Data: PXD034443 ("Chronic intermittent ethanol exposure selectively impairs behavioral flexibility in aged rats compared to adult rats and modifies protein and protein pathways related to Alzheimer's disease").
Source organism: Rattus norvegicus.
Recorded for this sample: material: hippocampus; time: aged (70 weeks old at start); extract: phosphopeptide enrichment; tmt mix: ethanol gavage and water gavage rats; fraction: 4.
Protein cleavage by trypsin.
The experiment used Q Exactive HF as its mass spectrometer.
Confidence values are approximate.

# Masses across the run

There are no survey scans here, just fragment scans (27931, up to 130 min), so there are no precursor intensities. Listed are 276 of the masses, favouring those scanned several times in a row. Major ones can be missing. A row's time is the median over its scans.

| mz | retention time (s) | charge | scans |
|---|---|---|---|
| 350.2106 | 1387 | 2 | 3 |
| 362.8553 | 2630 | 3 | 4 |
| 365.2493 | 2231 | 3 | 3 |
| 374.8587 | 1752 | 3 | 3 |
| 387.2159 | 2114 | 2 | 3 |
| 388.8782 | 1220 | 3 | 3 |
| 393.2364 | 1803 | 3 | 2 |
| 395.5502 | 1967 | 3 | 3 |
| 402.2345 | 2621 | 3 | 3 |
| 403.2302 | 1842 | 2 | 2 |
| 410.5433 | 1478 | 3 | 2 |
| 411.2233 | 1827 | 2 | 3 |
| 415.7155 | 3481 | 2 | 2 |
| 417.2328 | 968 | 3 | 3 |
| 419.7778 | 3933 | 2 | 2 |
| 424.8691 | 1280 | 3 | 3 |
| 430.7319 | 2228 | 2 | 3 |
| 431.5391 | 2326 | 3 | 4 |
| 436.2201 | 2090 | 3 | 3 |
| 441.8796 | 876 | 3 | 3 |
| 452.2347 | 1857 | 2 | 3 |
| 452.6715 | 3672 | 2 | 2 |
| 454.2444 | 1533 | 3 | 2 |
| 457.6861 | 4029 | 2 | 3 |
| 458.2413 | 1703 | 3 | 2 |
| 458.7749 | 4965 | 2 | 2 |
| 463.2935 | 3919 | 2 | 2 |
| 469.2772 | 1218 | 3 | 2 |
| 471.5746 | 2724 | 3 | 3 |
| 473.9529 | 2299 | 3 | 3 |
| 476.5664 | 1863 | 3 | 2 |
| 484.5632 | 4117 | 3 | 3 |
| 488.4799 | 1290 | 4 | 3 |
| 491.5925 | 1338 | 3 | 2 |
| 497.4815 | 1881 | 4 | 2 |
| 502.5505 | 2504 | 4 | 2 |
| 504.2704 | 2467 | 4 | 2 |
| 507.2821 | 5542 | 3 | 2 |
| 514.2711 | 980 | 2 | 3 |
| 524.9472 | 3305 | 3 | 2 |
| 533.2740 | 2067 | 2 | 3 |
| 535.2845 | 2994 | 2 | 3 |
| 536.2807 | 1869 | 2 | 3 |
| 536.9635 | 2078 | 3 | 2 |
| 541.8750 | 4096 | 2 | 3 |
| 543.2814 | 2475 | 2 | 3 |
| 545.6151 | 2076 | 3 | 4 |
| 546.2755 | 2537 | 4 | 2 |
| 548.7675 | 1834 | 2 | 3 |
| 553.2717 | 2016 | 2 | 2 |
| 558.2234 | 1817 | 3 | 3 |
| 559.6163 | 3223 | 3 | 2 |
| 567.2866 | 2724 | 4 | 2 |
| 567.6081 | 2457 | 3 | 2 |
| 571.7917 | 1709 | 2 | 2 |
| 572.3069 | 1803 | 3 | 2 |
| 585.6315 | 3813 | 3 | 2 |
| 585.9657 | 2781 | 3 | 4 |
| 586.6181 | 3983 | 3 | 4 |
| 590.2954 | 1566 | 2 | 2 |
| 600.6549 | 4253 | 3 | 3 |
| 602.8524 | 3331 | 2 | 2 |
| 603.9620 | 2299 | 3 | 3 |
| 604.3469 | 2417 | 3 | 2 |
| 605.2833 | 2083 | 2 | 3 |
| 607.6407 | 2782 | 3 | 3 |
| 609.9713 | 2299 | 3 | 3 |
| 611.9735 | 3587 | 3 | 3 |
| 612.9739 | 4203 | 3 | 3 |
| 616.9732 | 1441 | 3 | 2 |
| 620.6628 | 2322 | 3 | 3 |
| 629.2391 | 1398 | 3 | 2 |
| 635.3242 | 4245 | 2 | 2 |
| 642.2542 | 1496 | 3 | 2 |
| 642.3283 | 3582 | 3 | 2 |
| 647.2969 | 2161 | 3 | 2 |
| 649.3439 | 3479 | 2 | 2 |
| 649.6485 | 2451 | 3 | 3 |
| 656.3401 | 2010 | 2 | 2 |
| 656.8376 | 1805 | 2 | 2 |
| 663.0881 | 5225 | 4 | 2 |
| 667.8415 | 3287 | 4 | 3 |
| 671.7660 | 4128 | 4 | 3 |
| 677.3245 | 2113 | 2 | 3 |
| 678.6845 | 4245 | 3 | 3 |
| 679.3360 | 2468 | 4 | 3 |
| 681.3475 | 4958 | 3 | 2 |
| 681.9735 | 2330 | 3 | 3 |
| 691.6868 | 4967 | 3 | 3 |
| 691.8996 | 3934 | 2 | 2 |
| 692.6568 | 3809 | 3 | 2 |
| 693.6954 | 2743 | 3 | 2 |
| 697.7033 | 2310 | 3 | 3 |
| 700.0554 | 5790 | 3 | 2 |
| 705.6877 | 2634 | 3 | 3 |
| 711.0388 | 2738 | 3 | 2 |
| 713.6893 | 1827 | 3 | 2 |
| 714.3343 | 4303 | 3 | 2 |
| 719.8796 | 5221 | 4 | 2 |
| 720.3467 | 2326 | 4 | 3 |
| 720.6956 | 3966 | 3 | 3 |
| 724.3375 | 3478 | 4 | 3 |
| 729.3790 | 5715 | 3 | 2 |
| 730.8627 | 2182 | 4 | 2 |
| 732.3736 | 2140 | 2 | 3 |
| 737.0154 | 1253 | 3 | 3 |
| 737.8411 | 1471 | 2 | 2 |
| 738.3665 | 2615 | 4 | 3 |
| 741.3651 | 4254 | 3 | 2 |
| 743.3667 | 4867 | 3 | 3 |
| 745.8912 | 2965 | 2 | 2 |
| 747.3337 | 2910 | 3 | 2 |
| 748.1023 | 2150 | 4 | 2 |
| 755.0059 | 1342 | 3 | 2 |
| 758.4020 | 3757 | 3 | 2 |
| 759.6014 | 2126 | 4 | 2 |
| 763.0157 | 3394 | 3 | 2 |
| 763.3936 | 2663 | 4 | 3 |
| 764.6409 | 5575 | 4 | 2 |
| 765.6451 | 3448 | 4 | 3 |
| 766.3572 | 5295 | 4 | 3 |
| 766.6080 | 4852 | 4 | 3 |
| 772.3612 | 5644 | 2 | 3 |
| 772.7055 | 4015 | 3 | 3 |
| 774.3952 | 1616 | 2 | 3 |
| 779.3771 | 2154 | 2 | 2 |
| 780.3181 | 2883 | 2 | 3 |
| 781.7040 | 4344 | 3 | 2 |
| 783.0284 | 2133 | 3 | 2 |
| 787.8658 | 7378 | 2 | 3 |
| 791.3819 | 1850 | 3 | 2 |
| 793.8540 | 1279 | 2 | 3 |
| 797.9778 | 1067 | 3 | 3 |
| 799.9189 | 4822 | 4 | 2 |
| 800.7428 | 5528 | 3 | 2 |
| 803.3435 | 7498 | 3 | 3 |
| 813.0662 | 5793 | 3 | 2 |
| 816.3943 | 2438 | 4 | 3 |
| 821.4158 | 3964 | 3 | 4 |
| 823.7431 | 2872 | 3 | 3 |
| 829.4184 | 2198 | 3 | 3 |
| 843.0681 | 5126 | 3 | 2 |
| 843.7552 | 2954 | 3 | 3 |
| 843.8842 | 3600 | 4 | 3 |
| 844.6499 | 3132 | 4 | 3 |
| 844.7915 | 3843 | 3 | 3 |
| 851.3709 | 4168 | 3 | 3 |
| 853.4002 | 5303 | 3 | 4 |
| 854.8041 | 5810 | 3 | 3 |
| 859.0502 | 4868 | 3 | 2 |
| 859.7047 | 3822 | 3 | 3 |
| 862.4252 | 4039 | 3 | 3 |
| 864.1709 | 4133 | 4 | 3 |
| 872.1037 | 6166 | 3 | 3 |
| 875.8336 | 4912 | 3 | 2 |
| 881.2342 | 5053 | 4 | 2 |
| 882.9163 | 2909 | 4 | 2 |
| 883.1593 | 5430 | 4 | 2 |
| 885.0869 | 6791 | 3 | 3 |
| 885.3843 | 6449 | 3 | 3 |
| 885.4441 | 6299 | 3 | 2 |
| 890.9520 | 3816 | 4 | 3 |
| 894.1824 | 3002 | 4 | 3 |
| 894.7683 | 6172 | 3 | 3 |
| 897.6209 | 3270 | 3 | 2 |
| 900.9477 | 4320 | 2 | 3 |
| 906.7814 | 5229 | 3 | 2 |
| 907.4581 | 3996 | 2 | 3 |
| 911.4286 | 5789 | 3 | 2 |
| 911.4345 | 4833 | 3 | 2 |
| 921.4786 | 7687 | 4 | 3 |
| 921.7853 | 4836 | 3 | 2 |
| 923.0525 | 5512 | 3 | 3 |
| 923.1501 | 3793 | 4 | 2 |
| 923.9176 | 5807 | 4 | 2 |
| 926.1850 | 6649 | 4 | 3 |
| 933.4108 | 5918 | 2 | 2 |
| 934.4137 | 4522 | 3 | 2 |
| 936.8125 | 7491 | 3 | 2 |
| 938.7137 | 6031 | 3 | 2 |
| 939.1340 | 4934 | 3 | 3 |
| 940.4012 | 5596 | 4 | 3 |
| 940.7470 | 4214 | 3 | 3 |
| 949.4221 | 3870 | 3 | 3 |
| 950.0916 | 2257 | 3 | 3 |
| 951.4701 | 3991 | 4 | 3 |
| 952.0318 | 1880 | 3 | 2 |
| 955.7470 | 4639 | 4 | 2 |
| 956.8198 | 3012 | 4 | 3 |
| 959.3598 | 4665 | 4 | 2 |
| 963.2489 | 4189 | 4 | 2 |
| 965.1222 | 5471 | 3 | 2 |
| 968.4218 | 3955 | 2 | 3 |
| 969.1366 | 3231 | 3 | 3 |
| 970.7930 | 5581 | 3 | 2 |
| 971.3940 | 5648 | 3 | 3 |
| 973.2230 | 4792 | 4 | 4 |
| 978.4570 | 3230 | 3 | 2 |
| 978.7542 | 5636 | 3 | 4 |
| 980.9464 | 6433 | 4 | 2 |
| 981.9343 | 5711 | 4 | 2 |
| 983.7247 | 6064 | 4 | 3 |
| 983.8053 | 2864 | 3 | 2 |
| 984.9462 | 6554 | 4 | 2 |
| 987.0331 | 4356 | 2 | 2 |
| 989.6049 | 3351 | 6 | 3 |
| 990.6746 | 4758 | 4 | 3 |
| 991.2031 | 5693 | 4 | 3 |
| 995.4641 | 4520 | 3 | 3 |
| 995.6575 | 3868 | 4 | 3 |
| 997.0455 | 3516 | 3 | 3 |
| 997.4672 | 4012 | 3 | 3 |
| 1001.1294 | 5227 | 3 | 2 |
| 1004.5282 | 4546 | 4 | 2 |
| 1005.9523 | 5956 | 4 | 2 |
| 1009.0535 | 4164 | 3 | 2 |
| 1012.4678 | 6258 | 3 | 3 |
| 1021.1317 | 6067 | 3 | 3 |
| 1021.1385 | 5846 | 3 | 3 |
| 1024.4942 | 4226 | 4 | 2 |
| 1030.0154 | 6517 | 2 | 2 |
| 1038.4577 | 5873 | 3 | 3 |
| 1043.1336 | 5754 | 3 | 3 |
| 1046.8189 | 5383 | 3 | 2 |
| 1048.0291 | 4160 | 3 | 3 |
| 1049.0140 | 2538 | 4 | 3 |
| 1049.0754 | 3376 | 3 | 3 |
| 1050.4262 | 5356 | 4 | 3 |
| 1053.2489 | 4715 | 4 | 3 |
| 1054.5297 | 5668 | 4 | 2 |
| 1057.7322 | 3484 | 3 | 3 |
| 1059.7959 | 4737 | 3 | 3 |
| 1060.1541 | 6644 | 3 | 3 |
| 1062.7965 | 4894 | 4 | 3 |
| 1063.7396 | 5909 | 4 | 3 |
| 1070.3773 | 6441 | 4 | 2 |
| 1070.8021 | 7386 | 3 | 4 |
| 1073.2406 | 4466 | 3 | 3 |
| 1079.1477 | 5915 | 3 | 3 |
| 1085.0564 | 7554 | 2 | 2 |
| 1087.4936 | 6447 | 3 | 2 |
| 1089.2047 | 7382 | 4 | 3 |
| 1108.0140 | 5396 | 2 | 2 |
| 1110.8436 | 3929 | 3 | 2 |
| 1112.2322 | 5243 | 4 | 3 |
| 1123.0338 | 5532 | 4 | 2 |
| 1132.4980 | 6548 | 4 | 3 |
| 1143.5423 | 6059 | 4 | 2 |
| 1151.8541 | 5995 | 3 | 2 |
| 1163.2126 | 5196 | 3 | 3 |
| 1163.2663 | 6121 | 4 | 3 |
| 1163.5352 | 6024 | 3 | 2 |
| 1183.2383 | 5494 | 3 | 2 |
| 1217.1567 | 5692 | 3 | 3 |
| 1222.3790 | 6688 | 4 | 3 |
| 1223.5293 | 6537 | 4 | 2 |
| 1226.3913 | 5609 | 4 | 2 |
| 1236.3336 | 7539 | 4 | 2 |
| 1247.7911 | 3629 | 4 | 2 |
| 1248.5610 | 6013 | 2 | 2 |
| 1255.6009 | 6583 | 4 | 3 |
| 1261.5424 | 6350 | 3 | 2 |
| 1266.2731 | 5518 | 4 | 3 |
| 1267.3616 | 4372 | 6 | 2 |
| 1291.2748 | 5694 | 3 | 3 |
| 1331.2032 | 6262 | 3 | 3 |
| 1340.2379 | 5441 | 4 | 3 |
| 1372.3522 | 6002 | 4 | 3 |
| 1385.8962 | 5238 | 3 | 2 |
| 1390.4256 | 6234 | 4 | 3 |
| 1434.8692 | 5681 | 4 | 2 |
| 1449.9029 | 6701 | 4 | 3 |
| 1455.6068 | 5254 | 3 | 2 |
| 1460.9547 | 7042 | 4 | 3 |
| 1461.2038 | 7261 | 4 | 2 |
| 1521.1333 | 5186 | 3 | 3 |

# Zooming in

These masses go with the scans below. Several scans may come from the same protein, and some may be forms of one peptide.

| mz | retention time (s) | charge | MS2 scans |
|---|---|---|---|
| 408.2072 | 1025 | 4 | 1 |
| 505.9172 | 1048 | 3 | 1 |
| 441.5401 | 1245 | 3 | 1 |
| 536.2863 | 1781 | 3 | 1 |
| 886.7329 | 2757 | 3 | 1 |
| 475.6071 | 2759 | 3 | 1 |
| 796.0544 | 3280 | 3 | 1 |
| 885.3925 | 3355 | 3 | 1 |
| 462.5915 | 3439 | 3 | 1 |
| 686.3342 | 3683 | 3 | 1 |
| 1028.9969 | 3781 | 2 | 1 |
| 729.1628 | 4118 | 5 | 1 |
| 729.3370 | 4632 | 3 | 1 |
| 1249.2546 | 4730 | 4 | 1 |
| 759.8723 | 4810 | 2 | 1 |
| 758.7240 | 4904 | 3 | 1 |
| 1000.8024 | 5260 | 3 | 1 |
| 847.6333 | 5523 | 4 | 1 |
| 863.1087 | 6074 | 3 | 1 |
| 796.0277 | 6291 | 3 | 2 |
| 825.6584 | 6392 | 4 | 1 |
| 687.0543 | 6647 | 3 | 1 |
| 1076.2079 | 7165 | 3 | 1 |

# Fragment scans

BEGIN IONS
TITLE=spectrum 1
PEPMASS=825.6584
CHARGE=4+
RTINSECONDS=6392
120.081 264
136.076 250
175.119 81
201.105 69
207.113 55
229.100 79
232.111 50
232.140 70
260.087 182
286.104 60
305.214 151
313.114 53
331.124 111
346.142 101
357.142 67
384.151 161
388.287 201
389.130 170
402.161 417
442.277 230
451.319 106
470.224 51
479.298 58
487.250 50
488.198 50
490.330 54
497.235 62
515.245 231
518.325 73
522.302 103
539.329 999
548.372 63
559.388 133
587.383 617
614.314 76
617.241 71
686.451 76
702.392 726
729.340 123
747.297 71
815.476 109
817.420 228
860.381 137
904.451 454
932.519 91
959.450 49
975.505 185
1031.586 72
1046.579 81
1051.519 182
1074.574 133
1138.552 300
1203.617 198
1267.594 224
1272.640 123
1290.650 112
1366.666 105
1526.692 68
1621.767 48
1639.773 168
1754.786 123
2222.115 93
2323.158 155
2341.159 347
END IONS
Fragment annotation:
- imm. F, 120.081
- imm. Y, 136.076
- y1, 175.119
- int(PM-CO), 201.105
- int(PM), 229.100
- y2, 232.140
- b3, 260.087
- tag ion, 305.214
- b4-H2O, 313.114
- b4, 331.124
- int(VDM), 346.142
- b5-H2O, 384.151
- int(PMC[+57.0215]), 389.130
- b5, 402.161
- y4, 442.277
- a6, 487.250
- int(PMC[+57.0215]V), 488.198
- int(GK[+304.2071]), 490.330
- b6-H2O, 497.235
- b6, 515.245
- y5-NH3, 522.302
- y5, 539.329
- int(PGK[+304.2071]), 587.383
- b7, 614.314
- int(PMC[+57.0215]VE), 617.241
- int(VPGK[+304.2071]), 686.451
- y6, 702.392
- b8, 729.340
- int(PGK[+304.2071]PM), 815.476
- y7, 817.420
- b9, 860.381
- y8, 904.451
- b10, 959.450
- int(PGK[+304.2071]PMC[+57.0215]), 975.505
- y9, 1051.519
- y10, 1138.552
- y11, 1267.594
- y12, 1366.666
- y13, 1526.692
- y15, 1754.786
- y18-H2O, 2323.158
- y18, 2341.159
Best hit: SGDAAIVDMVPGK[+304.2071]PMC[+57.0215]VESFSDYPPLGR
Confidence: almost certain, 99%
Source protein: Elongation factor 1-alpha 1 (Eef1a1, P62630)

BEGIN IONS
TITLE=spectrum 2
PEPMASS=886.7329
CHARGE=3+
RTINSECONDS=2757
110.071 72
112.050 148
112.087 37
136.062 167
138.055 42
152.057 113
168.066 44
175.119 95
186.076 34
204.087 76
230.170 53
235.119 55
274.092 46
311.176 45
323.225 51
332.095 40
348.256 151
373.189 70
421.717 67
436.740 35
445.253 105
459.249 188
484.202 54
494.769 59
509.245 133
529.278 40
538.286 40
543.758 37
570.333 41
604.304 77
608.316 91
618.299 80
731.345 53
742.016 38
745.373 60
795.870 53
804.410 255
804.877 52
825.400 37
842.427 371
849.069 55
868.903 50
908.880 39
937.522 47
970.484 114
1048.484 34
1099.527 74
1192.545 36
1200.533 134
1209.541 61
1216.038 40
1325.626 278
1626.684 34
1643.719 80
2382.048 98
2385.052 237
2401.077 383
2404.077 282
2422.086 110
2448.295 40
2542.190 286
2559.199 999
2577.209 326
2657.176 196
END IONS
Fragment annotation:
- imm. H, 110.071
- imm. R-NH3, 112.087
- y1, 175.119
- b2++, 311.176
- y6++, 373.189
- y7++, 421.717
- b5-H3PO4++, 459.249
- int(PEEQ), 484.202
- b6-H3PO4++, 494.769
- y4, 509.245
- b7-H3PO4++, 538.286
- b6++, 543.758
- y5, 608.316
- b8-H3PO4++, 618.299
- b10-H3PO4++, 731.345
- y6, 745.373
- b11-H3PO4++, 795.870
- b4-H3PO4, 804.410
- y7-NH3, 825.400
- y7, 842.427
- b12++, 908.880
- y8, 970.484
- y18-H3PO4++, 1048.484
- y9, 1099.527
- y11, 1325.626
- y14-NH3, 1626.684
- y14, 1643.719
Best hit: [+304.2071]-C[+57.0215]RNS[+79.9663]IASC[+57.0215]PEEQPHVGNYR
Confidence: almost certain, 99%
Source protein: MAP/microtubule affinity-regulating kinase 4 (Mark4, D4A6T9)

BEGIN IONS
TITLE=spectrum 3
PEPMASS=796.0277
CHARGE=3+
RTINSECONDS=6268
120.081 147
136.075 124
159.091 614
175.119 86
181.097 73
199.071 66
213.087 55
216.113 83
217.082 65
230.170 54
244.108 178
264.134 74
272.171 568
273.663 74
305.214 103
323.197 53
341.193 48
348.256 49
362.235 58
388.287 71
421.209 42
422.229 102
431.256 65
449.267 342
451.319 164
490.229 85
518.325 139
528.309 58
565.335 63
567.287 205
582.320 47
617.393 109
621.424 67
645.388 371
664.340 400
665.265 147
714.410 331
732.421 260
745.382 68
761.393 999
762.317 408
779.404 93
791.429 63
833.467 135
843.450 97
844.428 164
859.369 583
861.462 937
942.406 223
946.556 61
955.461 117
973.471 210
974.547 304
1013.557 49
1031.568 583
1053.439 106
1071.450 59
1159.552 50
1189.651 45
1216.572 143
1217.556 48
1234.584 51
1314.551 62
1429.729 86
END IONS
Fragment annotation:
- imm. W, 159.091
- y1, 175.119
- int(SE-H2O), 199.071
- int(GW-CO), 216.113
- int(SE), 217.082
- int(GW), 244.108
- y2, 272.171
- tag ion, 305.214
- y3-H3PO4, 341.193
- b1, 362.235
- int(PPPE), 421.209
- b2-H2O, 431.256
- b2, 449.267
- a3, 518.325
- b3-H2O, 528.309
- y5-H3PO4, 567.287
- a4, 617.393
- b4, 645.388
- y6-H3PO4, 664.340
- y5, 665.265
- b5-H2O, 714.410
- b5, 732.421
- y7-H3PO4, 761.393
- y6, 762.317
- a6, 833.467
- b6-H2O, 843.450
- y7, 859.369
- b6, 861.462
- y8-H3PO4, 942.406
- a7, 946.556
- b7, 974.547
- b8-H2O, 1013.557
- b8, 1031.568
- y9-H3PO4, 1071.450
- y11-H3PO4, 1314.551
- b11-H3PO4, 1429.729
Best hit: [+304.2071]-GSPVSEIGWET[+79.9663]PPPES[+79.9663]PR
Confidence: almost certain, 99%
Source protein: Beta-1-syntrophin (Sntb1, A6HRH8)

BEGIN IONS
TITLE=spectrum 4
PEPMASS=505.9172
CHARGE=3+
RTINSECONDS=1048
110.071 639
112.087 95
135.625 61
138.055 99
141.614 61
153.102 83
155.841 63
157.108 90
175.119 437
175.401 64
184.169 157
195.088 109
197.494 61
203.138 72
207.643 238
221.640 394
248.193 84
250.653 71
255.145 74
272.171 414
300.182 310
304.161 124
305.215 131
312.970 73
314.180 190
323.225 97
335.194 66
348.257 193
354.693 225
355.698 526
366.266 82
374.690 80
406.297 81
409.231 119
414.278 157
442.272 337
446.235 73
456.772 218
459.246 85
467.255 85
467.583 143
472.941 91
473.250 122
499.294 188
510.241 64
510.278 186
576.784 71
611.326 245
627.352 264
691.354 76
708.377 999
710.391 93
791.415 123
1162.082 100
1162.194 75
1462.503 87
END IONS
Fragment annotation:
- imm. H, 110.071
- imm. R-NH3, 112.087
- y1-H2O, 157.108
- y1, 175.119
- b1++, 221.640
- y2-NH3, 255.145
- y2, 272.171
- tag ion, 305.215
- b3++, 314.180
- y6++, 354.693
- b4-H3PO4++, 355.698
- y3, 409.231
- a1, 414.278
- b1, 442.272
- b2, 499.294
- y4, 510.278
- y5, 611.326
- b3, 627.352
- y6-NH3, 691.354
- y6, 708.377
- b4-H3PO4, 710.391
- y7-H3PO4, 791.415
Best hit: [+304.2071]-HGQT[+79.9663]PTTHPR
Confidence: almost certain, 99%
Source protein: a variant or close relative of Muscular LMNA-interacting protein (Mlip, A0A096MK47)

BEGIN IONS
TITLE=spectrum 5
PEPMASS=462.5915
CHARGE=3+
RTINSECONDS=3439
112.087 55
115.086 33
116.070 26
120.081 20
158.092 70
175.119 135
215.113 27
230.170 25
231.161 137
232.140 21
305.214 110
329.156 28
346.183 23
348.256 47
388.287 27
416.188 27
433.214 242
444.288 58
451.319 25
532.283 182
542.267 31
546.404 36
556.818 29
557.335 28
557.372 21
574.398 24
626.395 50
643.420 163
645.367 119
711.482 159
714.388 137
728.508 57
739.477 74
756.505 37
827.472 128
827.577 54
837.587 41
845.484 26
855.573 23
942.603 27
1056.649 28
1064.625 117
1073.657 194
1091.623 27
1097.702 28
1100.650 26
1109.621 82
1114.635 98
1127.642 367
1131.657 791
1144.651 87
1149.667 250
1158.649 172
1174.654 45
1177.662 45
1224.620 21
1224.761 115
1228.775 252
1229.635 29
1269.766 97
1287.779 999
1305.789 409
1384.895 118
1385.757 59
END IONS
Fragment annotation:
- imm. R-NH3, 112.087
- y1-NH3, 158.092
- y1, 175.119
- y2-NH3, 215.113
- b1++, 231.161
- y2, 232.140
- tag ion, 305.214
- y3-NH3, 329.156
- y3, 346.183
- y4-NH3, 416.188
- y4, 433.214
- y5, 532.283
- a2, 546.404
- b8-H3PO4++, 557.335
- b2-NH3, 557.372
- b2, 574.398
- b3-H3PO4, 643.420
- y6, 645.367
- y7-H3PO4, 714.388
- b4-H3PO4, 756.505
- y8-H3PO4, 827.472
- b5-H3PO4, 855.573
- b6-H3PO4, 942.603
- b7-H3PO4, 1056.649
- parent, 1385.757
Best hit: [+304.2071]-RLS[+79.9663]LVSNGR
Confidence: almost certain, 99%
Source protein: NMDA receptor synaptonuclear signaling and neuronal migration factor (Nsmf, Q9EPI6)

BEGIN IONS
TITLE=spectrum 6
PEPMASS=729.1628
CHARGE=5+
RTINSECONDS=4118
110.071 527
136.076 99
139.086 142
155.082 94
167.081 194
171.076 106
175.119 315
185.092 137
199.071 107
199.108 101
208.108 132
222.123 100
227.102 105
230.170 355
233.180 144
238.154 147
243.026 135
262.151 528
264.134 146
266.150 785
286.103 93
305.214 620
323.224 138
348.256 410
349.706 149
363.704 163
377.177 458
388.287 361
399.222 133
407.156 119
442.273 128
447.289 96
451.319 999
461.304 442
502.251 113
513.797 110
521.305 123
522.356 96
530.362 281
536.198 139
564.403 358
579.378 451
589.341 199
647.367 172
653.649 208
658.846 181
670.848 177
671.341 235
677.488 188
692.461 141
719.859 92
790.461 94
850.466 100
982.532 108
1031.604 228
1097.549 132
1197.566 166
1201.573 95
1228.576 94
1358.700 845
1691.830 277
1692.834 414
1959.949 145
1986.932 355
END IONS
Fragment annotation:
- imm. H, 110.071
- tag ion, 305.214
- b3++, 363.704
- b4++, 399.222
- b1, 442.273
- y1, 451.319
- y2, 579.378
- b2, 589.341
- y3, 692.461
- b12-H3PO4, 1692.834
- b14, 1986.932
Best hit: [+304.2071]-HFHASQC[+57.0215]PRPTS[+79.9663]PVSTDSNMSAAVIQK[+304.2071]
Confidence: less likely, 35%
Next best: [+304.2071]-HFHAS[+79.9663]QC[+57.0215]PRPTSPVSTDSNMSAAVIQK[+304.2071] (less likely, 20%); [+304.2071]-HFHASQC[+57.0215]PRPTSPVSTDSNMS[+79.9663]AAVIQK[+304.2071] (less likely, 10%); [+304.2071]-HFHASQC[+57.0215]PRPTSPVS[+79.9663]TDSNMSAAVIQK[+304.2071] (less likely, 10%); other (less likely, 25%)
Localization is not certain.
Source protein: Roundabout homolog 1 (Robo1, O55005), if the peptide is right

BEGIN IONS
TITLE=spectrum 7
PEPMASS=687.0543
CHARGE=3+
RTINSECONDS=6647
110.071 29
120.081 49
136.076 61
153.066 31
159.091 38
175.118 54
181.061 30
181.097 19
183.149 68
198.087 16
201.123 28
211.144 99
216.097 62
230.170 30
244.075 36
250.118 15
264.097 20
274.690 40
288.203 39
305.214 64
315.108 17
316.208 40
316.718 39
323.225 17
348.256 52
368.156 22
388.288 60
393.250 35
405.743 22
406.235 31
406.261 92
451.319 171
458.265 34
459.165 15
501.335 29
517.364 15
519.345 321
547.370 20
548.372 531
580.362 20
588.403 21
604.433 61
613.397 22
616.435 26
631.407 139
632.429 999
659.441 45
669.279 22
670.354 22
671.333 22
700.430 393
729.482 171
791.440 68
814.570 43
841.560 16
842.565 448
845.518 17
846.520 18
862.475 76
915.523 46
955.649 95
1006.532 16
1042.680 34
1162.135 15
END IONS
Fragment annotation:
- int(IP-CO), 183.149
- int(SQ-H2O), 198.087
- int(IS), 201.123
- int(IP), 211.144
- int(SQ), 216.097
- y2++, 274.690
- tag ion, 305.214
- y3-H3PO4++, 316.208
- b1, 406.261
- y1, 451.319
- b2-H2O, 501.335
- b2, 519.345
- y2, 548.372
- a3, 604.433
- y3-H3PO4, 631.407
- b3, 632.429
- b4, 729.482
- y4-H3PO4, 791.440
- a5, 814.570
- b5, 842.565
- b6, 955.649
- y6-H3PO4, 1006.532
- b7, 1042.680
Best hit: [+304.2071]-TIIPLISQC[+57.0215]T[+79.9663]PK[+304.2071]
Confidence: almost certain, 99%
Source protein: Malate dehydrogenase, mitochondrial (Mdh2, P04636)

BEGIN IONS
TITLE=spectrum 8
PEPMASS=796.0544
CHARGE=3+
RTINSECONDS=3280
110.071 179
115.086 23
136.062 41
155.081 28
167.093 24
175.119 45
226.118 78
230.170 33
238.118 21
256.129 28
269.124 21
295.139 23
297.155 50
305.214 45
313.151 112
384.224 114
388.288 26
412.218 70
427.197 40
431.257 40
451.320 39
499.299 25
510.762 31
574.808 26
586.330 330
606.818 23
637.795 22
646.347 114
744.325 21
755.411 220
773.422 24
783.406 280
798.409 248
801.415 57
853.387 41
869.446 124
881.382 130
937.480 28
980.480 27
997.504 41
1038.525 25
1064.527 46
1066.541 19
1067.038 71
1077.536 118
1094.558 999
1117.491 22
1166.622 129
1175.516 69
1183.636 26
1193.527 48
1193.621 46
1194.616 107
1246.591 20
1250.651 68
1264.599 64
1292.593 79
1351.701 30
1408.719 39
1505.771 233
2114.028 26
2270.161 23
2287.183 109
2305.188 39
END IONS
Fragment annotation:
- imm. H, 110.071
- int(PG), 155.081
- y1, 175.119
- int(PQ), 226.118
- int(PGT-H2O), 238.118
- int(PGT), 256.129
- int(PQA), 297.155
- tag ion, 305.214
- int(PGTG), 313.151
- int(PGTGV), 412.218
- b2-H3PO4, 431.257
- y5, 499.299
- y6, 586.330
- b11-H2O++, 637.795
- b5-H3PO4, 646.347
- b5, 744.325
- b6-H3PO4, 783.406
- y8, 798.409
- a6, 853.387
- y9, 869.446
- b6, 881.382
- b8-H3PO4, 937.480
- y10-NH3, 980.480
- y10, 997.504
- b9-H3PO4, 1038.525
- y11-NH3, 1077.536
- y11, 1094.558
- b10-H2O, 1175.516
- b10, 1193.527
- y12, 1193.621
- b11-H3PO4, 1194.616
- y13, 1250.651
- a11, 1264.599
- b11, 1292.593
- y14, 1351.701
- y15, 1408.719
- y16, 1505.771
Best hit: [+304.2071]-GS[+79.9663]GTGHPGTGVPQAPDSPAGVR
Confidence: highly likely, 85%
Next best: [+304.2071]-GSGT[+79.9663]GHPGTGVPQAPDSPAGVR (less likely, 10%)
Localization is not certain.
Source protein: Beta-1-syntrophin (Sntb1, A6HRH8)

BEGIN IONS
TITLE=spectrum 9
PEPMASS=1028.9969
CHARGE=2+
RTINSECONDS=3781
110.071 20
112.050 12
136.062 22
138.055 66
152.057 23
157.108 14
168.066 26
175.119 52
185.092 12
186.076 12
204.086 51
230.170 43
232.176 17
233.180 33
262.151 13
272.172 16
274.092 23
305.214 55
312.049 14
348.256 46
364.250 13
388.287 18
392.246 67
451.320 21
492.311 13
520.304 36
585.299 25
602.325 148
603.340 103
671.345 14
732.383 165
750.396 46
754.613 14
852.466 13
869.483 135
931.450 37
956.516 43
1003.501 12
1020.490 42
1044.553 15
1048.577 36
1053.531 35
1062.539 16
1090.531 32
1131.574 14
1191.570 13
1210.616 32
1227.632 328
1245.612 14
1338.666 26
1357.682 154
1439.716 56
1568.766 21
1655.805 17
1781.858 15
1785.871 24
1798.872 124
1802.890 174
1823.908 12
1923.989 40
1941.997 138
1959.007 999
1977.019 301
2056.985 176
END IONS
Fragment annotation:
- y1-H2O, 157.108
- y1, 175.119
- y2, 262.151
- tag ion, 305.214
- a1, 364.250
- b1, 392.246
- a2, 492.311
- b2, 520.304
- y6-NH3, 585.299
- y6, 602.325
- b3-H3PO4, 603.340
- b4-H3PO4, 732.383
- y9, 869.483
- y10, 956.516
- b7-H3PO4, 1003.501
- parent-NH3++, 1020.490
- b8-H3PO4, 1090.531
- y13, 1227.632
- y14-H2O, 1338.666
- b11-H3PO4, 1357.682
- y15-H3PO4, 1439.716
- parent, 2056.985
Best hit: [+304.2071]-SQT[+79.9663]EPSSSPGIPSGVSR
Confidence: more likely than not, 80%
Next best: [+304.2071]-SQTEPSS[+79.9663]SPGIPSGVSR (less likely, 10%); [+304.2071]-SQTEPS[+79.9663]SSPGIPSGVSR (less likely, 10%)
Localization is not certain.
Source protein: 3-phosphoinositide-dependent protein kinase 1 (Pdpk1, O55173)

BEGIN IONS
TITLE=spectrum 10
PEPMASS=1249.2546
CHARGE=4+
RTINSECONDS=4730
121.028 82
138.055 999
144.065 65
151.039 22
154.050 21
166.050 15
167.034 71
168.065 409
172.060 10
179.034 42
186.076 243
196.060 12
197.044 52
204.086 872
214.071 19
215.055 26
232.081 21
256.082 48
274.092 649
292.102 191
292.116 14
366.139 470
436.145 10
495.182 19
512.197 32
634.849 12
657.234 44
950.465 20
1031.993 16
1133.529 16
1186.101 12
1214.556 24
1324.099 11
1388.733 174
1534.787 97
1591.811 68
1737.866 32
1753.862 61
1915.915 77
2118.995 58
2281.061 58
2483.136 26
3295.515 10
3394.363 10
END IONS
Fragment annotation: nothing assigned
Best hit: no peptide assigned

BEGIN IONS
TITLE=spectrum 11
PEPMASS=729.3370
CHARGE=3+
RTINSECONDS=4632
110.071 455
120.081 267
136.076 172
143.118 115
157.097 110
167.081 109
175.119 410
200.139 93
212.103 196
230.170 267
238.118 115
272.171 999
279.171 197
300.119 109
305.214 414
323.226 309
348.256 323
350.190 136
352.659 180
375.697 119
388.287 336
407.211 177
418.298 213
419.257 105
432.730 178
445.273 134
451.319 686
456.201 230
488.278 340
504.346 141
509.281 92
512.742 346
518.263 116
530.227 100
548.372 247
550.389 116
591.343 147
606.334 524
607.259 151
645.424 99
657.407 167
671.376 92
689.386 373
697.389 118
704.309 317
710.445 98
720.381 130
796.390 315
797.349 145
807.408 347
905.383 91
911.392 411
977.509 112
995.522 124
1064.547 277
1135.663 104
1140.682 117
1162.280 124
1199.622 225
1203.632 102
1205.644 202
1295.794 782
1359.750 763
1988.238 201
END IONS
Fragment annotation:
- y1, 175.119
- y2, 272.171
- tag ion, 305.214
- y6++, 352.659
- b1, 419.257
- b2-H3PO4, 488.278
- y5-H3PO4, 509.281
- y6-H3PO4, 606.334
- y5, 607.259
- y6, 704.309
- y7-H3PO4, 720.381
- b4, 797.349
- y8-H3PO4, 807.408
- y8, 905.383
- b5, 911.392
- y10-H3PO4, 977.509
- y11-H3PO4, 1064.547
Best hit: [+304.2071]-NS[+79.9663]PNNISGISNPPGT[+79.9663]PR
Confidence: almost certain, 99%
Source protein: Single-stranded DNA-binding protein 3 (Ssbp3, Q9R050)

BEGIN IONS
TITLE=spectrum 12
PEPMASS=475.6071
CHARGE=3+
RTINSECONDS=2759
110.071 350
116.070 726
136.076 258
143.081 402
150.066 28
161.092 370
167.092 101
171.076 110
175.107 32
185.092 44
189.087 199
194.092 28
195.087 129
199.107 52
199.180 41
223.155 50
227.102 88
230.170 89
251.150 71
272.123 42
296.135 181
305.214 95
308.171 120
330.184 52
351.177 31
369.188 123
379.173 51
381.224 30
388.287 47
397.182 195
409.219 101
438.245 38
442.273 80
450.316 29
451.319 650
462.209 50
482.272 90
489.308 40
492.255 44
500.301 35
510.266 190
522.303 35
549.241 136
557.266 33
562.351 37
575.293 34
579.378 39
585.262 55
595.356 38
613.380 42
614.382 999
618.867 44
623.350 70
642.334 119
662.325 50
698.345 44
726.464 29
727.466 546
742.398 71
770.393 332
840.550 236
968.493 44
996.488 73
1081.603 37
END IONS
Fragment annotation:
- imm. H, 110.071
- imm. Y, 136.076
- a2, 161.092
- int(GH-CO), 167.092
- b2-H2O, 171.076
- b2, 189.087
- int(GH), 195.087
- int(HL-CO), 223.155
- int(HL), 251.150
- b3-H2O, 272.123
- int(TGH), 296.135
- tag ion, 305.214
- int(GHL), 308.171
- int(TTGH), 397.182
- int(TGHL), 409.219
- y1, 451.319
- y5++, 489.308
- a6, 557.266
- b6, 585.262
- y2, 614.382
- y8++, 618.867
- b7, 698.345
- y3, 727.466
- y4, 840.550
Best hit: STTTGHLIYK[+304.2071]
Confidence: almost certain, 99%
Source protein: Elongation factor 1-alpha 1 (Eef1a1, P62630) (or a close relative)

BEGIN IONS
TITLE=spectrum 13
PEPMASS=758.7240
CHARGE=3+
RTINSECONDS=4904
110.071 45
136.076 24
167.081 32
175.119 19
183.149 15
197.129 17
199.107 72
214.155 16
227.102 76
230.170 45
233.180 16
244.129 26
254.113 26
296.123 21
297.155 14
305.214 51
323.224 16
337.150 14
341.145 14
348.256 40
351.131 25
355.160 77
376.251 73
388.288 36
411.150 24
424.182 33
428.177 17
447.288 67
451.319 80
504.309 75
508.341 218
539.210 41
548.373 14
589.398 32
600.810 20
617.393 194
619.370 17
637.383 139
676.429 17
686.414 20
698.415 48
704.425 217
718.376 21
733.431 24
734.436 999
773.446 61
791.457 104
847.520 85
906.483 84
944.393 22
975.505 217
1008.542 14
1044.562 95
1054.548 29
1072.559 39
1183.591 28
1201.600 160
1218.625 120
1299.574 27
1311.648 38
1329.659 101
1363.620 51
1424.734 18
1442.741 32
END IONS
Fragment annotation:
- int(PE-CO), 199.107
- int(PE), 227.102
- tag ion, 305.214
- int(PEQ-H2O), 337.150
- a1, 348.256
- int(PEQ), 355.160
- b1, 376.251
- b2, 447.288
- y1, 451.319
- b3, 504.309
- y2, 508.341
- a4, 589.398
- b4, 617.393
- y3-H2O, 619.370
- y3, 637.383
- a5, 676.429
- b5-H2O, 686.414
- b5, 704.425
- y4, 734.436
- b6-H2O, 773.446
- b6, 791.457
- y5, 847.520
- b7, 906.483
- b8-H3PO4, 975.505
- b9-H3PO4, 1072.559
- b10-H3PO4, 1201.600
- b10, 1299.574
- b11-H3PO4, 1329.659
- b12-H3PO4, 1442.741
Best hit: [+304.2071]-AAGLSSDS[+79.9663]PEQLPEGK[+304.2071]
Confidence: almost certain, 99%
Source protein: Membrane-associated guanylate kinase, WW and PDZ domain-containing protein 3 (Magi3, Q9JK71)

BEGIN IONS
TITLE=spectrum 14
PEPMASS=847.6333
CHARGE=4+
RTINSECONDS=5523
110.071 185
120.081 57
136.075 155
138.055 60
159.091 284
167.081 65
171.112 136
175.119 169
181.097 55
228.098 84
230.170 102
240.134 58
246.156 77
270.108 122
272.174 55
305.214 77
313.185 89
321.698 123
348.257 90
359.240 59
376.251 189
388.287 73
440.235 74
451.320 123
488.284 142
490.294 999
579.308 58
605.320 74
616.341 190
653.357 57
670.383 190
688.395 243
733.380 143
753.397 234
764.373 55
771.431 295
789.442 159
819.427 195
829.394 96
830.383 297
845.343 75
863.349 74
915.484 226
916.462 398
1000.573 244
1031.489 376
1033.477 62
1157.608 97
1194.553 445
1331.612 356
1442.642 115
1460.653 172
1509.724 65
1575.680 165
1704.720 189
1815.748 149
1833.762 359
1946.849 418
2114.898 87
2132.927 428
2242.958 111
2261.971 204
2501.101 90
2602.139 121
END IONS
Fragment annotation:
- imm. H, 110.071
- imm. Y, 136.075
- imm. W, 159.091
- y1, 175.119
- y2, 246.156
- tag ion, 305.214
- a1, 348.257
- y3, 359.240
- b1, 376.251
- y4, 488.284
- b2, 490.294
- y5, 616.341
- b4-H2O, 670.383
- b4, 688.395
- y6, 753.397
- b5-H2O, 771.431
- b5, 789.442
- b7-H3PO4, 915.484
- y7, 916.462
- y8, 1031.489
- b9-H3PO4, 1157.608
- y9, 1194.553
- y10, 1331.612
- y11-H2O, 1442.642
- y11, 1460.653
- y12, 1575.680
- y13, 1704.720
- y14-H2O, 1815.748
- y14, 1833.762
- y15, 1946.849
- y16, 2132.927
- y17, 2261.971
- y20-H3PO4, 2501.101
- y21-H3PO4, 2602.139
Best hit: [+304.2071]-ANPTTGS[+79.9663]LEWLEEDEHYDYHQEIAR
Confidence: almost certain, 98%
Source protein: Protein arginine N-methyltransferase 7 (Prmt7, Q5U4E8)

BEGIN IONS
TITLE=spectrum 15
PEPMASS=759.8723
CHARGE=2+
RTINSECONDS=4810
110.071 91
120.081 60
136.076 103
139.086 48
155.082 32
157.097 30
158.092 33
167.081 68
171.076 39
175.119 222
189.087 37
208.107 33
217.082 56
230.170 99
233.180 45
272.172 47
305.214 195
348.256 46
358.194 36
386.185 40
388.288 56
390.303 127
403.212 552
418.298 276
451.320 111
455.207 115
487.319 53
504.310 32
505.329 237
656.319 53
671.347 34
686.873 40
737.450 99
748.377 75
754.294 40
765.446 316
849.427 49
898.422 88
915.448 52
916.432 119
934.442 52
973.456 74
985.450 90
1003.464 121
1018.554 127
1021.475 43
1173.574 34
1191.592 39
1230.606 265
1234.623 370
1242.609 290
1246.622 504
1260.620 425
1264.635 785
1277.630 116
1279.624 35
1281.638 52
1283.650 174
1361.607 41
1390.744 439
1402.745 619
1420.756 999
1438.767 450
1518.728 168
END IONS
Fragment annotation:
- imm. Y, 136.076
- y1-NH3, 158.092
- y1, 175.119
- tag ion, 305.214
- y3-NH3, 386.185
- a1, 390.303
- y3, 403.212
- b1, 418.298
- b2-H2O, 487.319
- b2, 505.329
- y6-H3PO4, 656.319
- a4, 737.450
- y6, 754.294
- b4, 765.446
- y8-H3PO4, 916.432
- y9-H3PO4, 1003.464
- b7-H3PO4, 1018.554
- parent, 1518.728
Best hit: [+304.2071]-LSPYPSS[+79.9663]PMR
Confidence: highly likely, 90%
Next best: [+304.2071]-LSPYPS[+79.9663]SPMR (less likely, 10%)
Localization is not certain.
Source protein: WD repeat domain 47 (Wdr47, G3V9M3)

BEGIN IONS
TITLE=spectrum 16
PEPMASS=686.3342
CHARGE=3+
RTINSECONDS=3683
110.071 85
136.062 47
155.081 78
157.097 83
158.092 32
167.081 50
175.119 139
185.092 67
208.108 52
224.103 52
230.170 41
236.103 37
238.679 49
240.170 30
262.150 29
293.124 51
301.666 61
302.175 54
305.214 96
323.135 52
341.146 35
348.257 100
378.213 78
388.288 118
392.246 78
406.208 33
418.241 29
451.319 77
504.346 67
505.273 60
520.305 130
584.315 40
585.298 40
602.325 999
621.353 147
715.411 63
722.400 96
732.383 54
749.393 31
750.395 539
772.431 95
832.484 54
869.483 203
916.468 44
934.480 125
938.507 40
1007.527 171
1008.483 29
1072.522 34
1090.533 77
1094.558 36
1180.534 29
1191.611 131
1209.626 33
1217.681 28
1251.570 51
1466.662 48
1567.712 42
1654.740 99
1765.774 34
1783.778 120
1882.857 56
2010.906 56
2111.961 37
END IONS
Fragment annotation:
- int(PG), 155.081
- int(GV), 157.097
- y1-NH3, 158.092
- int(PS-H2O), 167.081
- y1, 175.119
- int(PS), 185.092
- y2, 262.150
- y6++, 301.666
- tag ion, 305.214
- b1, 392.246
- y4, 418.241
- y5, 505.273
- b2, 520.305
- y6-H2O, 584.315
- y6-NH3, 585.298
- y6, 602.325
- b3, 621.353
- y7, 715.411
- a4, 722.400
- b4-H2O, 732.383
- b4, 750.395
- y8, 772.431
- y9, 869.483
- b6-H2O, 916.468
- b6, 934.480
- y10-H3PO4, 938.507
- b8-H3PO4, 1090.533
- y13-H3PO4, 1209.626
Best hit: [+304.2071]-SQTEPSSS[+79.9663]PGIPSGVSR
Confidence: highly likely, 95%
Source protein: 3-phosphoinositide-dependent protein kinase 1 (Pdpk1, O55173)

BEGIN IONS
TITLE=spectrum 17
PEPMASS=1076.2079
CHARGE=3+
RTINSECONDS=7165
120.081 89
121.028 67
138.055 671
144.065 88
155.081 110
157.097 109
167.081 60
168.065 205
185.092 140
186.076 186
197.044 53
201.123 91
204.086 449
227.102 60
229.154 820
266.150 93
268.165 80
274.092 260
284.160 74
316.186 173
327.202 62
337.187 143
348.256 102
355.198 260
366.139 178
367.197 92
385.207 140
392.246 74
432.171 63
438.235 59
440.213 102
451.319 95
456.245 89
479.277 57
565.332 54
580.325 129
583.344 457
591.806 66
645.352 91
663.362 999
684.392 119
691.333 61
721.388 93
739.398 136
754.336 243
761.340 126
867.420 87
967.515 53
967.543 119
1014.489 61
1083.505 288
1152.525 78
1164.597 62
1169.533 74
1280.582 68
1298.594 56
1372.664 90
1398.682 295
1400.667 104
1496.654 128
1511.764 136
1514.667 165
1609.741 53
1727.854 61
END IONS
Fragment annotation:
- imm. F, 120.081
- int(PG), 155.081
- int(PS-CO), 157.097
- int(PS-H2O), 167.081
- int(PS), 185.092
- int(SL), 201.123
- y2, 229.154
- int(VPS-H2O), 266.150
- int(PGL), 268.165
- int(VPS), 284.160
- y3, 316.186
- int(VTPG), 355.198
- int(PSVT), 385.207
- b1, 392.246
- int(SQTD), 432.171
- b2, 479.277
- y6-H2O, 565.332
- b3, 580.325
- y6, 583.344
- b4-H3PO4, 663.362
- y7, 684.392
- b4, 761.340
- y10, 967.543
- b7, 1083.505
- b8-H2O, 1152.525
- b9-H2O, 1280.582
- b9, 1298.594
- b11-H2O, 1496.654
- b11, 1514.667
- b12-H2O, 1609.741
Best hit: [+304.2071]-SSTT[+79.9663]PPQSQTDLFSLADVPSVTPGLSPL
Confidence: highly likely, 90%
Source protein: Muscular LMNA-interacting protein (Mlip, A0A096MK47)

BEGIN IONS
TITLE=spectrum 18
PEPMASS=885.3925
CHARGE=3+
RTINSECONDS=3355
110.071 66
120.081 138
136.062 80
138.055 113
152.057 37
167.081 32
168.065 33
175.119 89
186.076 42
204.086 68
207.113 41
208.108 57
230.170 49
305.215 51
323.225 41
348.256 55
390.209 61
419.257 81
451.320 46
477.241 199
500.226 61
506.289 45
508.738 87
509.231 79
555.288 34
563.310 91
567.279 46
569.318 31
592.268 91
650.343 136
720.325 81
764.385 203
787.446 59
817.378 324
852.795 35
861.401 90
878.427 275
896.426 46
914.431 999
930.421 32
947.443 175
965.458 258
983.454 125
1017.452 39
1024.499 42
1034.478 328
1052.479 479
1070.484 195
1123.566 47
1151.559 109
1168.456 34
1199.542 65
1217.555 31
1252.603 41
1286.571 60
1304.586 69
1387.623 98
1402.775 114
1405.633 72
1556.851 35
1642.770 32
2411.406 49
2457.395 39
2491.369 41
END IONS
Fragment annotation:
- imm. F, 120.081
- y1, 175.119
- tag ion, 305.215
- y3, 390.209
- b1, 419.257
- y4, 477.241
- b2, 506.289
- b3, 563.310
- y5, 592.268
- b4, 650.343
- y6, 720.325
- b5, 764.385
- y7, 817.378
- b6-NH3, 861.401
- b6, 878.427
- y8-H2O, 896.426
- y8, 914.431
- b7-H2O, 947.443
- b7, 965.458
- y9-H3PO4, 983.454
- b8-H2O, 1034.478
- y10-H3PO4, 1070.484
- a9, 1123.566
- b9, 1151.559
- y10, 1168.456
- y11-H3PO4, 1217.555
- b10, 1252.603
- y12-H3PO4, 1304.586
- y13-H3PO4, 1405.633
- b14-H3PO4, 1642.770
Best hit: [+304.2071]-NSGSNNSSVTSFSS[+79.9663]PPQDSSQR
Confidence: almost certain, 98%
Source protein: WD repeat domain 47 (Wdr47, G3V9M3)

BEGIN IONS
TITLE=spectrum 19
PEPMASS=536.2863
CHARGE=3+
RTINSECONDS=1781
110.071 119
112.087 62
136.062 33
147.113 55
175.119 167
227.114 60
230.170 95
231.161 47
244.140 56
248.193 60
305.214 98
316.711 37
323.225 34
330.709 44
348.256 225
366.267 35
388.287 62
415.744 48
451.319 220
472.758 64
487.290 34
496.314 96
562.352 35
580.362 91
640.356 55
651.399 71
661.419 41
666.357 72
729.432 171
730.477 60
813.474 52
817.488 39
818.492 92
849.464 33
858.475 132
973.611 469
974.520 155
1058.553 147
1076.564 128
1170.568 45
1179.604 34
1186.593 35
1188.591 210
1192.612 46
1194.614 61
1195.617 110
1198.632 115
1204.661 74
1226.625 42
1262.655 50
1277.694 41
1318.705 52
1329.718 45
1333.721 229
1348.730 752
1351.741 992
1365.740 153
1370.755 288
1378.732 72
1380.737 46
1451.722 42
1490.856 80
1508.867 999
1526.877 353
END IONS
Fragment annotation:
- imm. R-NH3, 112.087
- b1++, 231.161
- tag ion, 305.214
- b3++, 330.709
- y1, 451.319
- y2-H2O, 562.352
- y2, 580.362
- y3, 651.399
- b4-H3PO4, 729.432
- y5-H3PO4, 849.464
- b5-H3PO4, 858.475
- b7-H3PO4, 1058.553
Best hit: [+304.2071]-RAQS[+79.9663]EAEK[+304.2071]
Confidence: highly likely, 90%
Source protein: Moesin (Msn, O35763)

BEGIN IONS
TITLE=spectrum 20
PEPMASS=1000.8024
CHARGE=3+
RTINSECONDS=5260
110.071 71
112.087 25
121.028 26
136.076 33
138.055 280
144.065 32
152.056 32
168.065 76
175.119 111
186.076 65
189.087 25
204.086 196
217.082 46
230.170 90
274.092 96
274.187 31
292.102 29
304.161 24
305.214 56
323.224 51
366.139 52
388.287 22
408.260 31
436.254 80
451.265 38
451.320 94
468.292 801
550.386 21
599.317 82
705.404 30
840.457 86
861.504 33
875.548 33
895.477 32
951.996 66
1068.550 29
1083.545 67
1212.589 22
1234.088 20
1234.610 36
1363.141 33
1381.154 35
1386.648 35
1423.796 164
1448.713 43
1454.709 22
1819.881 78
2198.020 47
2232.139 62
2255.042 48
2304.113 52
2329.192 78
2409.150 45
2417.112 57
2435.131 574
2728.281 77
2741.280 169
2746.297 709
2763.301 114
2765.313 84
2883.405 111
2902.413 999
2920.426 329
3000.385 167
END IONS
Fragment annotation:
- imm. R-NH3, 112.087
- imm. Y, 136.076
- y1, 175.119
- y2, 274.187
- tag ion, 305.214
- a1, 408.260
- b1, 436.254
- y4-NH3, 451.265
- y4, 468.292
- b2, 599.317
- y7-H3PO4, 705.404
- b4, 840.457
- y8-H3PO4, 861.504
- b6, 1083.545
- b7, 1212.589
- y21-H3PO4++, 1234.088
- y13-H3PO4, 1448.713
- b9, 1454.709
- y16-H3PO4, 1819.881
- b15, 2198.020
- b16, 2255.042
- y20-H3PO4, 2304.113
- b18-H3PO4, 2435.131
- parent, 3000.385
Best hit: [+304.2071]-MYLQQDELEEEEAERGPT[+79.9663]PPVR
Confidence: almost certain, 99%
Source protein: Roundabout homolog 1 (Robo1, O55005)

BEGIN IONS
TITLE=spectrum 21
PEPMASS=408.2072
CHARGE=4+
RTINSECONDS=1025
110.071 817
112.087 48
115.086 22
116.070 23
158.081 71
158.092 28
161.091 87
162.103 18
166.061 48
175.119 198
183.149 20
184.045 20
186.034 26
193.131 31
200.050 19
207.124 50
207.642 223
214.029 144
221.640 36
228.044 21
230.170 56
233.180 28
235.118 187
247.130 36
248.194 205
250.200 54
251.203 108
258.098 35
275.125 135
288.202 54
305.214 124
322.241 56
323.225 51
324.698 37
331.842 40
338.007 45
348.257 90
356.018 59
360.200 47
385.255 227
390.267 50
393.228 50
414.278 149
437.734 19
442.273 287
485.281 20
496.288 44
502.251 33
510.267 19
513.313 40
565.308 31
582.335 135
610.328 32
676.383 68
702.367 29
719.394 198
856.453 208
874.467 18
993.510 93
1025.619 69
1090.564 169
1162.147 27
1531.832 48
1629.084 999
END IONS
Fragment annotation:
- imm. H, 110.071
- imm. R-NH3, 112.087
- y1-NH3, 158.092
- y1, 175.119
- y3++, 193.131
- int(PH-CO), 207.124
- b1++, 221.640
- int(PH), 235.118
- int(HH-CO), 247.130
- int(HH), 275.125
- y2, 288.202
- tag ion, 305.214
- y6-H3PO4++, 360.200
- y3, 385.255
- a1, 414.278
- b1, 442.273
- y4-NH3, 496.288
- b6-H3PO4++, 510.267
- y4, 513.313
- y5-H3PO4, 582.335
- b3, 676.383
- y6-H3PO4, 719.394
- y7-H3PO4, 856.453
- y8-H3PO4, 993.510
- y9-H3PO4, 1090.564
Best hit: [+304.2071]-HPHHHS[+79.9663]QPLR
Confidence: almost certain, 99%
Source protein: NMDA receptor synaptonuclear signaling and neuronal migration factor (Nsmf, Q9EPI6)

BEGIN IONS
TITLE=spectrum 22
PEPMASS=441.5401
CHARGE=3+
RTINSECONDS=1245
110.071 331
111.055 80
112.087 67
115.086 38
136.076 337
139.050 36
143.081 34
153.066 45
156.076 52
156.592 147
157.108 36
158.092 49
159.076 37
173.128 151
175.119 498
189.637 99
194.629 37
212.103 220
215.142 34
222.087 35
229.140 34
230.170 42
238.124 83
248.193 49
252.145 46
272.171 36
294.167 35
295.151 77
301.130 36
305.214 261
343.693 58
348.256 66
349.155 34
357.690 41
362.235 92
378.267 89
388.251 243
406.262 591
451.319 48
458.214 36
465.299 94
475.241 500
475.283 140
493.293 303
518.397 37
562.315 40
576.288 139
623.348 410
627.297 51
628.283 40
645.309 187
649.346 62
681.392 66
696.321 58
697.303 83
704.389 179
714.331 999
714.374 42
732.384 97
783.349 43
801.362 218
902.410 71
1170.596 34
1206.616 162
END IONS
Fragment annotation:
- imm. H, 110.071
- imm. R-NH3, 112.087
- imm. Y, 136.076
- y2++, 156.592
- y1-H2O, 157.108
- y1-NH3, 158.092
- y1, 175.119
- y3++, 238.124
- y2-H2O, 294.167
- y2-NH3, 295.151
- int(YH), 301.130
- tag ion, 305.214
- a1, 378.267
- b1, 406.262
- y3-NH3, 458.214
- a2, 465.299
- y3, 475.241
- b2-H2O, 475.283
- b2, 493.293
- b3-H2O, 562.315
- y4, 576.288
- y5-H3PO4, 645.309
- b4-H3PO4, 649.346
Best hit: [+304.2071]-TSSS[+79.9663]TYHR
Confidence: highly likely, 85%
Next best: [+304.2071]-TSS[+79.9663]STYHR (less likely, 15%)
Localization is not certain.
Source protein: MAP/microtubule affinity-regulating kinase 4 (Mark4, D4A6T9)

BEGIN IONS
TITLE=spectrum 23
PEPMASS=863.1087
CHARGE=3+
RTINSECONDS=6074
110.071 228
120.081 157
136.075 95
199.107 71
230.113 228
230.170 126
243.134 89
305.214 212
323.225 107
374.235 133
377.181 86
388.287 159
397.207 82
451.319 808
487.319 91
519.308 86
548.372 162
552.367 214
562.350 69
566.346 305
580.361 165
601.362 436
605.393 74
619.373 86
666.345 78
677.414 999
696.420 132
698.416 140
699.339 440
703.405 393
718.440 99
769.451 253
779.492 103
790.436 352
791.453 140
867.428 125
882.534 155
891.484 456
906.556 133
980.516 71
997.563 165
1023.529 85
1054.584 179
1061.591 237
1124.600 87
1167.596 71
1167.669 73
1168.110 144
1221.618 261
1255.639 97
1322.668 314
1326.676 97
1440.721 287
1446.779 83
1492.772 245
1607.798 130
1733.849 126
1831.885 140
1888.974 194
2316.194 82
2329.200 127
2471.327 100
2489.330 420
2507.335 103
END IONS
Fragment annotation:
- imm. H, 110.071
- tag ion, 305.214
- int(PALD), 397.207
- y1, 451.319
- b2-H3PO4, 487.319
- y2, 566.346
- b3-H3PO4, 601.362
- b4-H3PO4, 698.416
- b3, 699.339
- y3, 703.405
- b5-H3PO4, 769.451
- y4, 790.436
- b5, 867.428
- b6-H3PO4, 882.534
- y5, 891.484
- b6, 980.516
- b7-H3PO4, 997.563
- b8-H3PO4, 1054.584
- y7, 1061.591
- b9-H3PO4, 1167.669
- y8, 1221.618
- y9, 1322.668
- y11, 1492.772
- y12, 1607.798
- y15, 1888.974
Best hit: [+304.2071]-S[+79.9663]LNPALDGLTC[+57.0215]GLTSHDK[+304.2071]
Confidence: almost certain, 99%
Source protein: WD repeat domain 47 (Wdr47, G3V9M3)

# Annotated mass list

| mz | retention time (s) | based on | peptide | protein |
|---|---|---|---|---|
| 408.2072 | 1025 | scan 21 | [+304.2071]-HPHHHS[+79.9663]QPLR | Nsmf |
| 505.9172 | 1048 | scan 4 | [+304.2071]-HGQT[+79.9663]PTTHPR | a variant or close relative of Mlip |
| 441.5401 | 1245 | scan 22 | [+304.2071]-TSSS[+79.9663]TYHR (site uncertain) | Mark4 |
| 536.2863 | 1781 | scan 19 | [+304.2071]-RAQS[+79.9663]EAEK[+304.2071] | Msn |
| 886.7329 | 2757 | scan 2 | [+304.2071]-C[+57.0215]RNS[+79.9663]IASC[+57.0215]PEEQPHVGNYR | Mark4 |
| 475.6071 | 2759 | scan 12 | STTTGHLIYK[+304.2071] | Eef1a1 (or a close relative) |
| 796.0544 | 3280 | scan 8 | [+304.2071]-GS[+79.9663]GTGHPGTGVPQAPDSPAGVR (site uncertain) | Sntb1 |
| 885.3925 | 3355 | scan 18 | [+304.2071]-NSGSNNSSVTSFSS[+79.9663]PPQDSSQR | Wdr47 |
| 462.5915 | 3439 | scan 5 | [+304.2071]-RLS[+79.9663]LVSNGR | Nsmf |
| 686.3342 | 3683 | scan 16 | [+304.2071]-SQTEPSSS[+79.9663]PGIPSGVSR | Pdpk1 |
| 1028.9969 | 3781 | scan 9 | [+304.2071]-SQT[+79.9663]EPSSSPGIPSGVSR (site uncertain) | Pdpk1 |
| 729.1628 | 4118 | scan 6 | [+304.2071]-HFHASQC[+57.0215]PRPTS[+79.9663]PVSTDSNMSAAVIQK[+304.2071] (only a guess) | Robo1, if the peptide is right |
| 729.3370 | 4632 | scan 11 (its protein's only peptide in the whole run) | [+304.2071]-NS[+79.9663]PNNISGISNPPGT[+79.9663]PR | Ssbp3 (rests on one peptide) |
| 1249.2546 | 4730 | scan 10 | unknown | - |
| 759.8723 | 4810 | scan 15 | [+304.2071]-LSPYPSS[+79.9663]PMR (site uncertain) | Wdr47 |
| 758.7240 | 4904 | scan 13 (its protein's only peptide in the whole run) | [+304.2071]-AAGLSSDS[+79.9663]PEQLPEGK[+304.2071] | Magi3 (rests on one peptide) |
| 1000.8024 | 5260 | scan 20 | [+304.2071]-MYLQQDELEEEEAERGPT[+79.9663]PPVR | Robo1 |
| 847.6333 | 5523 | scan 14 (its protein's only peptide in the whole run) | [+304.2071]-ANPTTGS[+79.9663]LEWLEEDEHYDYHQEIAR | Prmt7 (rests on one peptide) |
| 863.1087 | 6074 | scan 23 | [+304.2071]-S[+79.9663]LNPALDGLTC[+57.0215]GLTSHDK[+304.2071] | Wdr47 |
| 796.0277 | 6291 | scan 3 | [+304.2071]-GSPVSEIGWET[+79.9663]PPPES[+79.9663]PR | Sntb1 |
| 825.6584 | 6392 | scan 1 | SGDAAIVDMVPGK[+304.2071]PMC[+57.0215]VESFSDYPPLGR | Eef1a1 |
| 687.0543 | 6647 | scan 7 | [+304.2071]-TIIPLISQC[+57.0215]T[+79.9663]PK[+304.2071] | Mdh2 |
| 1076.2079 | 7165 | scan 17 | [+304.2071]-SSTT[+79.9663]PPQSQTDLFSLADVPSVTPGLSPL | Mlip |

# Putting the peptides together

- Scans 1 and 12: 2 peptides of Elongation factor 1-alpha 1 (Eef1a1, P62630). These scans cover residues 21-30 and 396-423 of its 462 residues. 1 of the peptides could also come from a close relative.
- Scans 2 and 22: 2 peptides of MAP/microtubule affinity-regulating kinase 4 (Mark4, D4A6T9). These scans cover residues 42-60 and 411-418 of its 752 residues.
- Scans 3 and 8: 2 peptides of Beta-1-syntrophin (Sntb1, A6HRH8). These scans cover residues 72-93 and 205-222 of its 539 residues.
- Scans 4 and 17: 2 peptides of Muscular LMNA-interacting protein (Mlip, A0A096MK47) or of its close relatives.
- Scans 5 and 21: 2 peptides of NMDA receptor synaptonuclear signaling and neuronal migration factor (Nsmf, Q9EPI6). These scans cover residues 70-78 and 133-142 of its 532 residues.
- Scans 15, 18 and 23: 3 peptides of WD repeat domain 47 (Wdr47, G3V9M3). These scans cover residues 298-307, 319-336 and 518-539 of its 928 residues.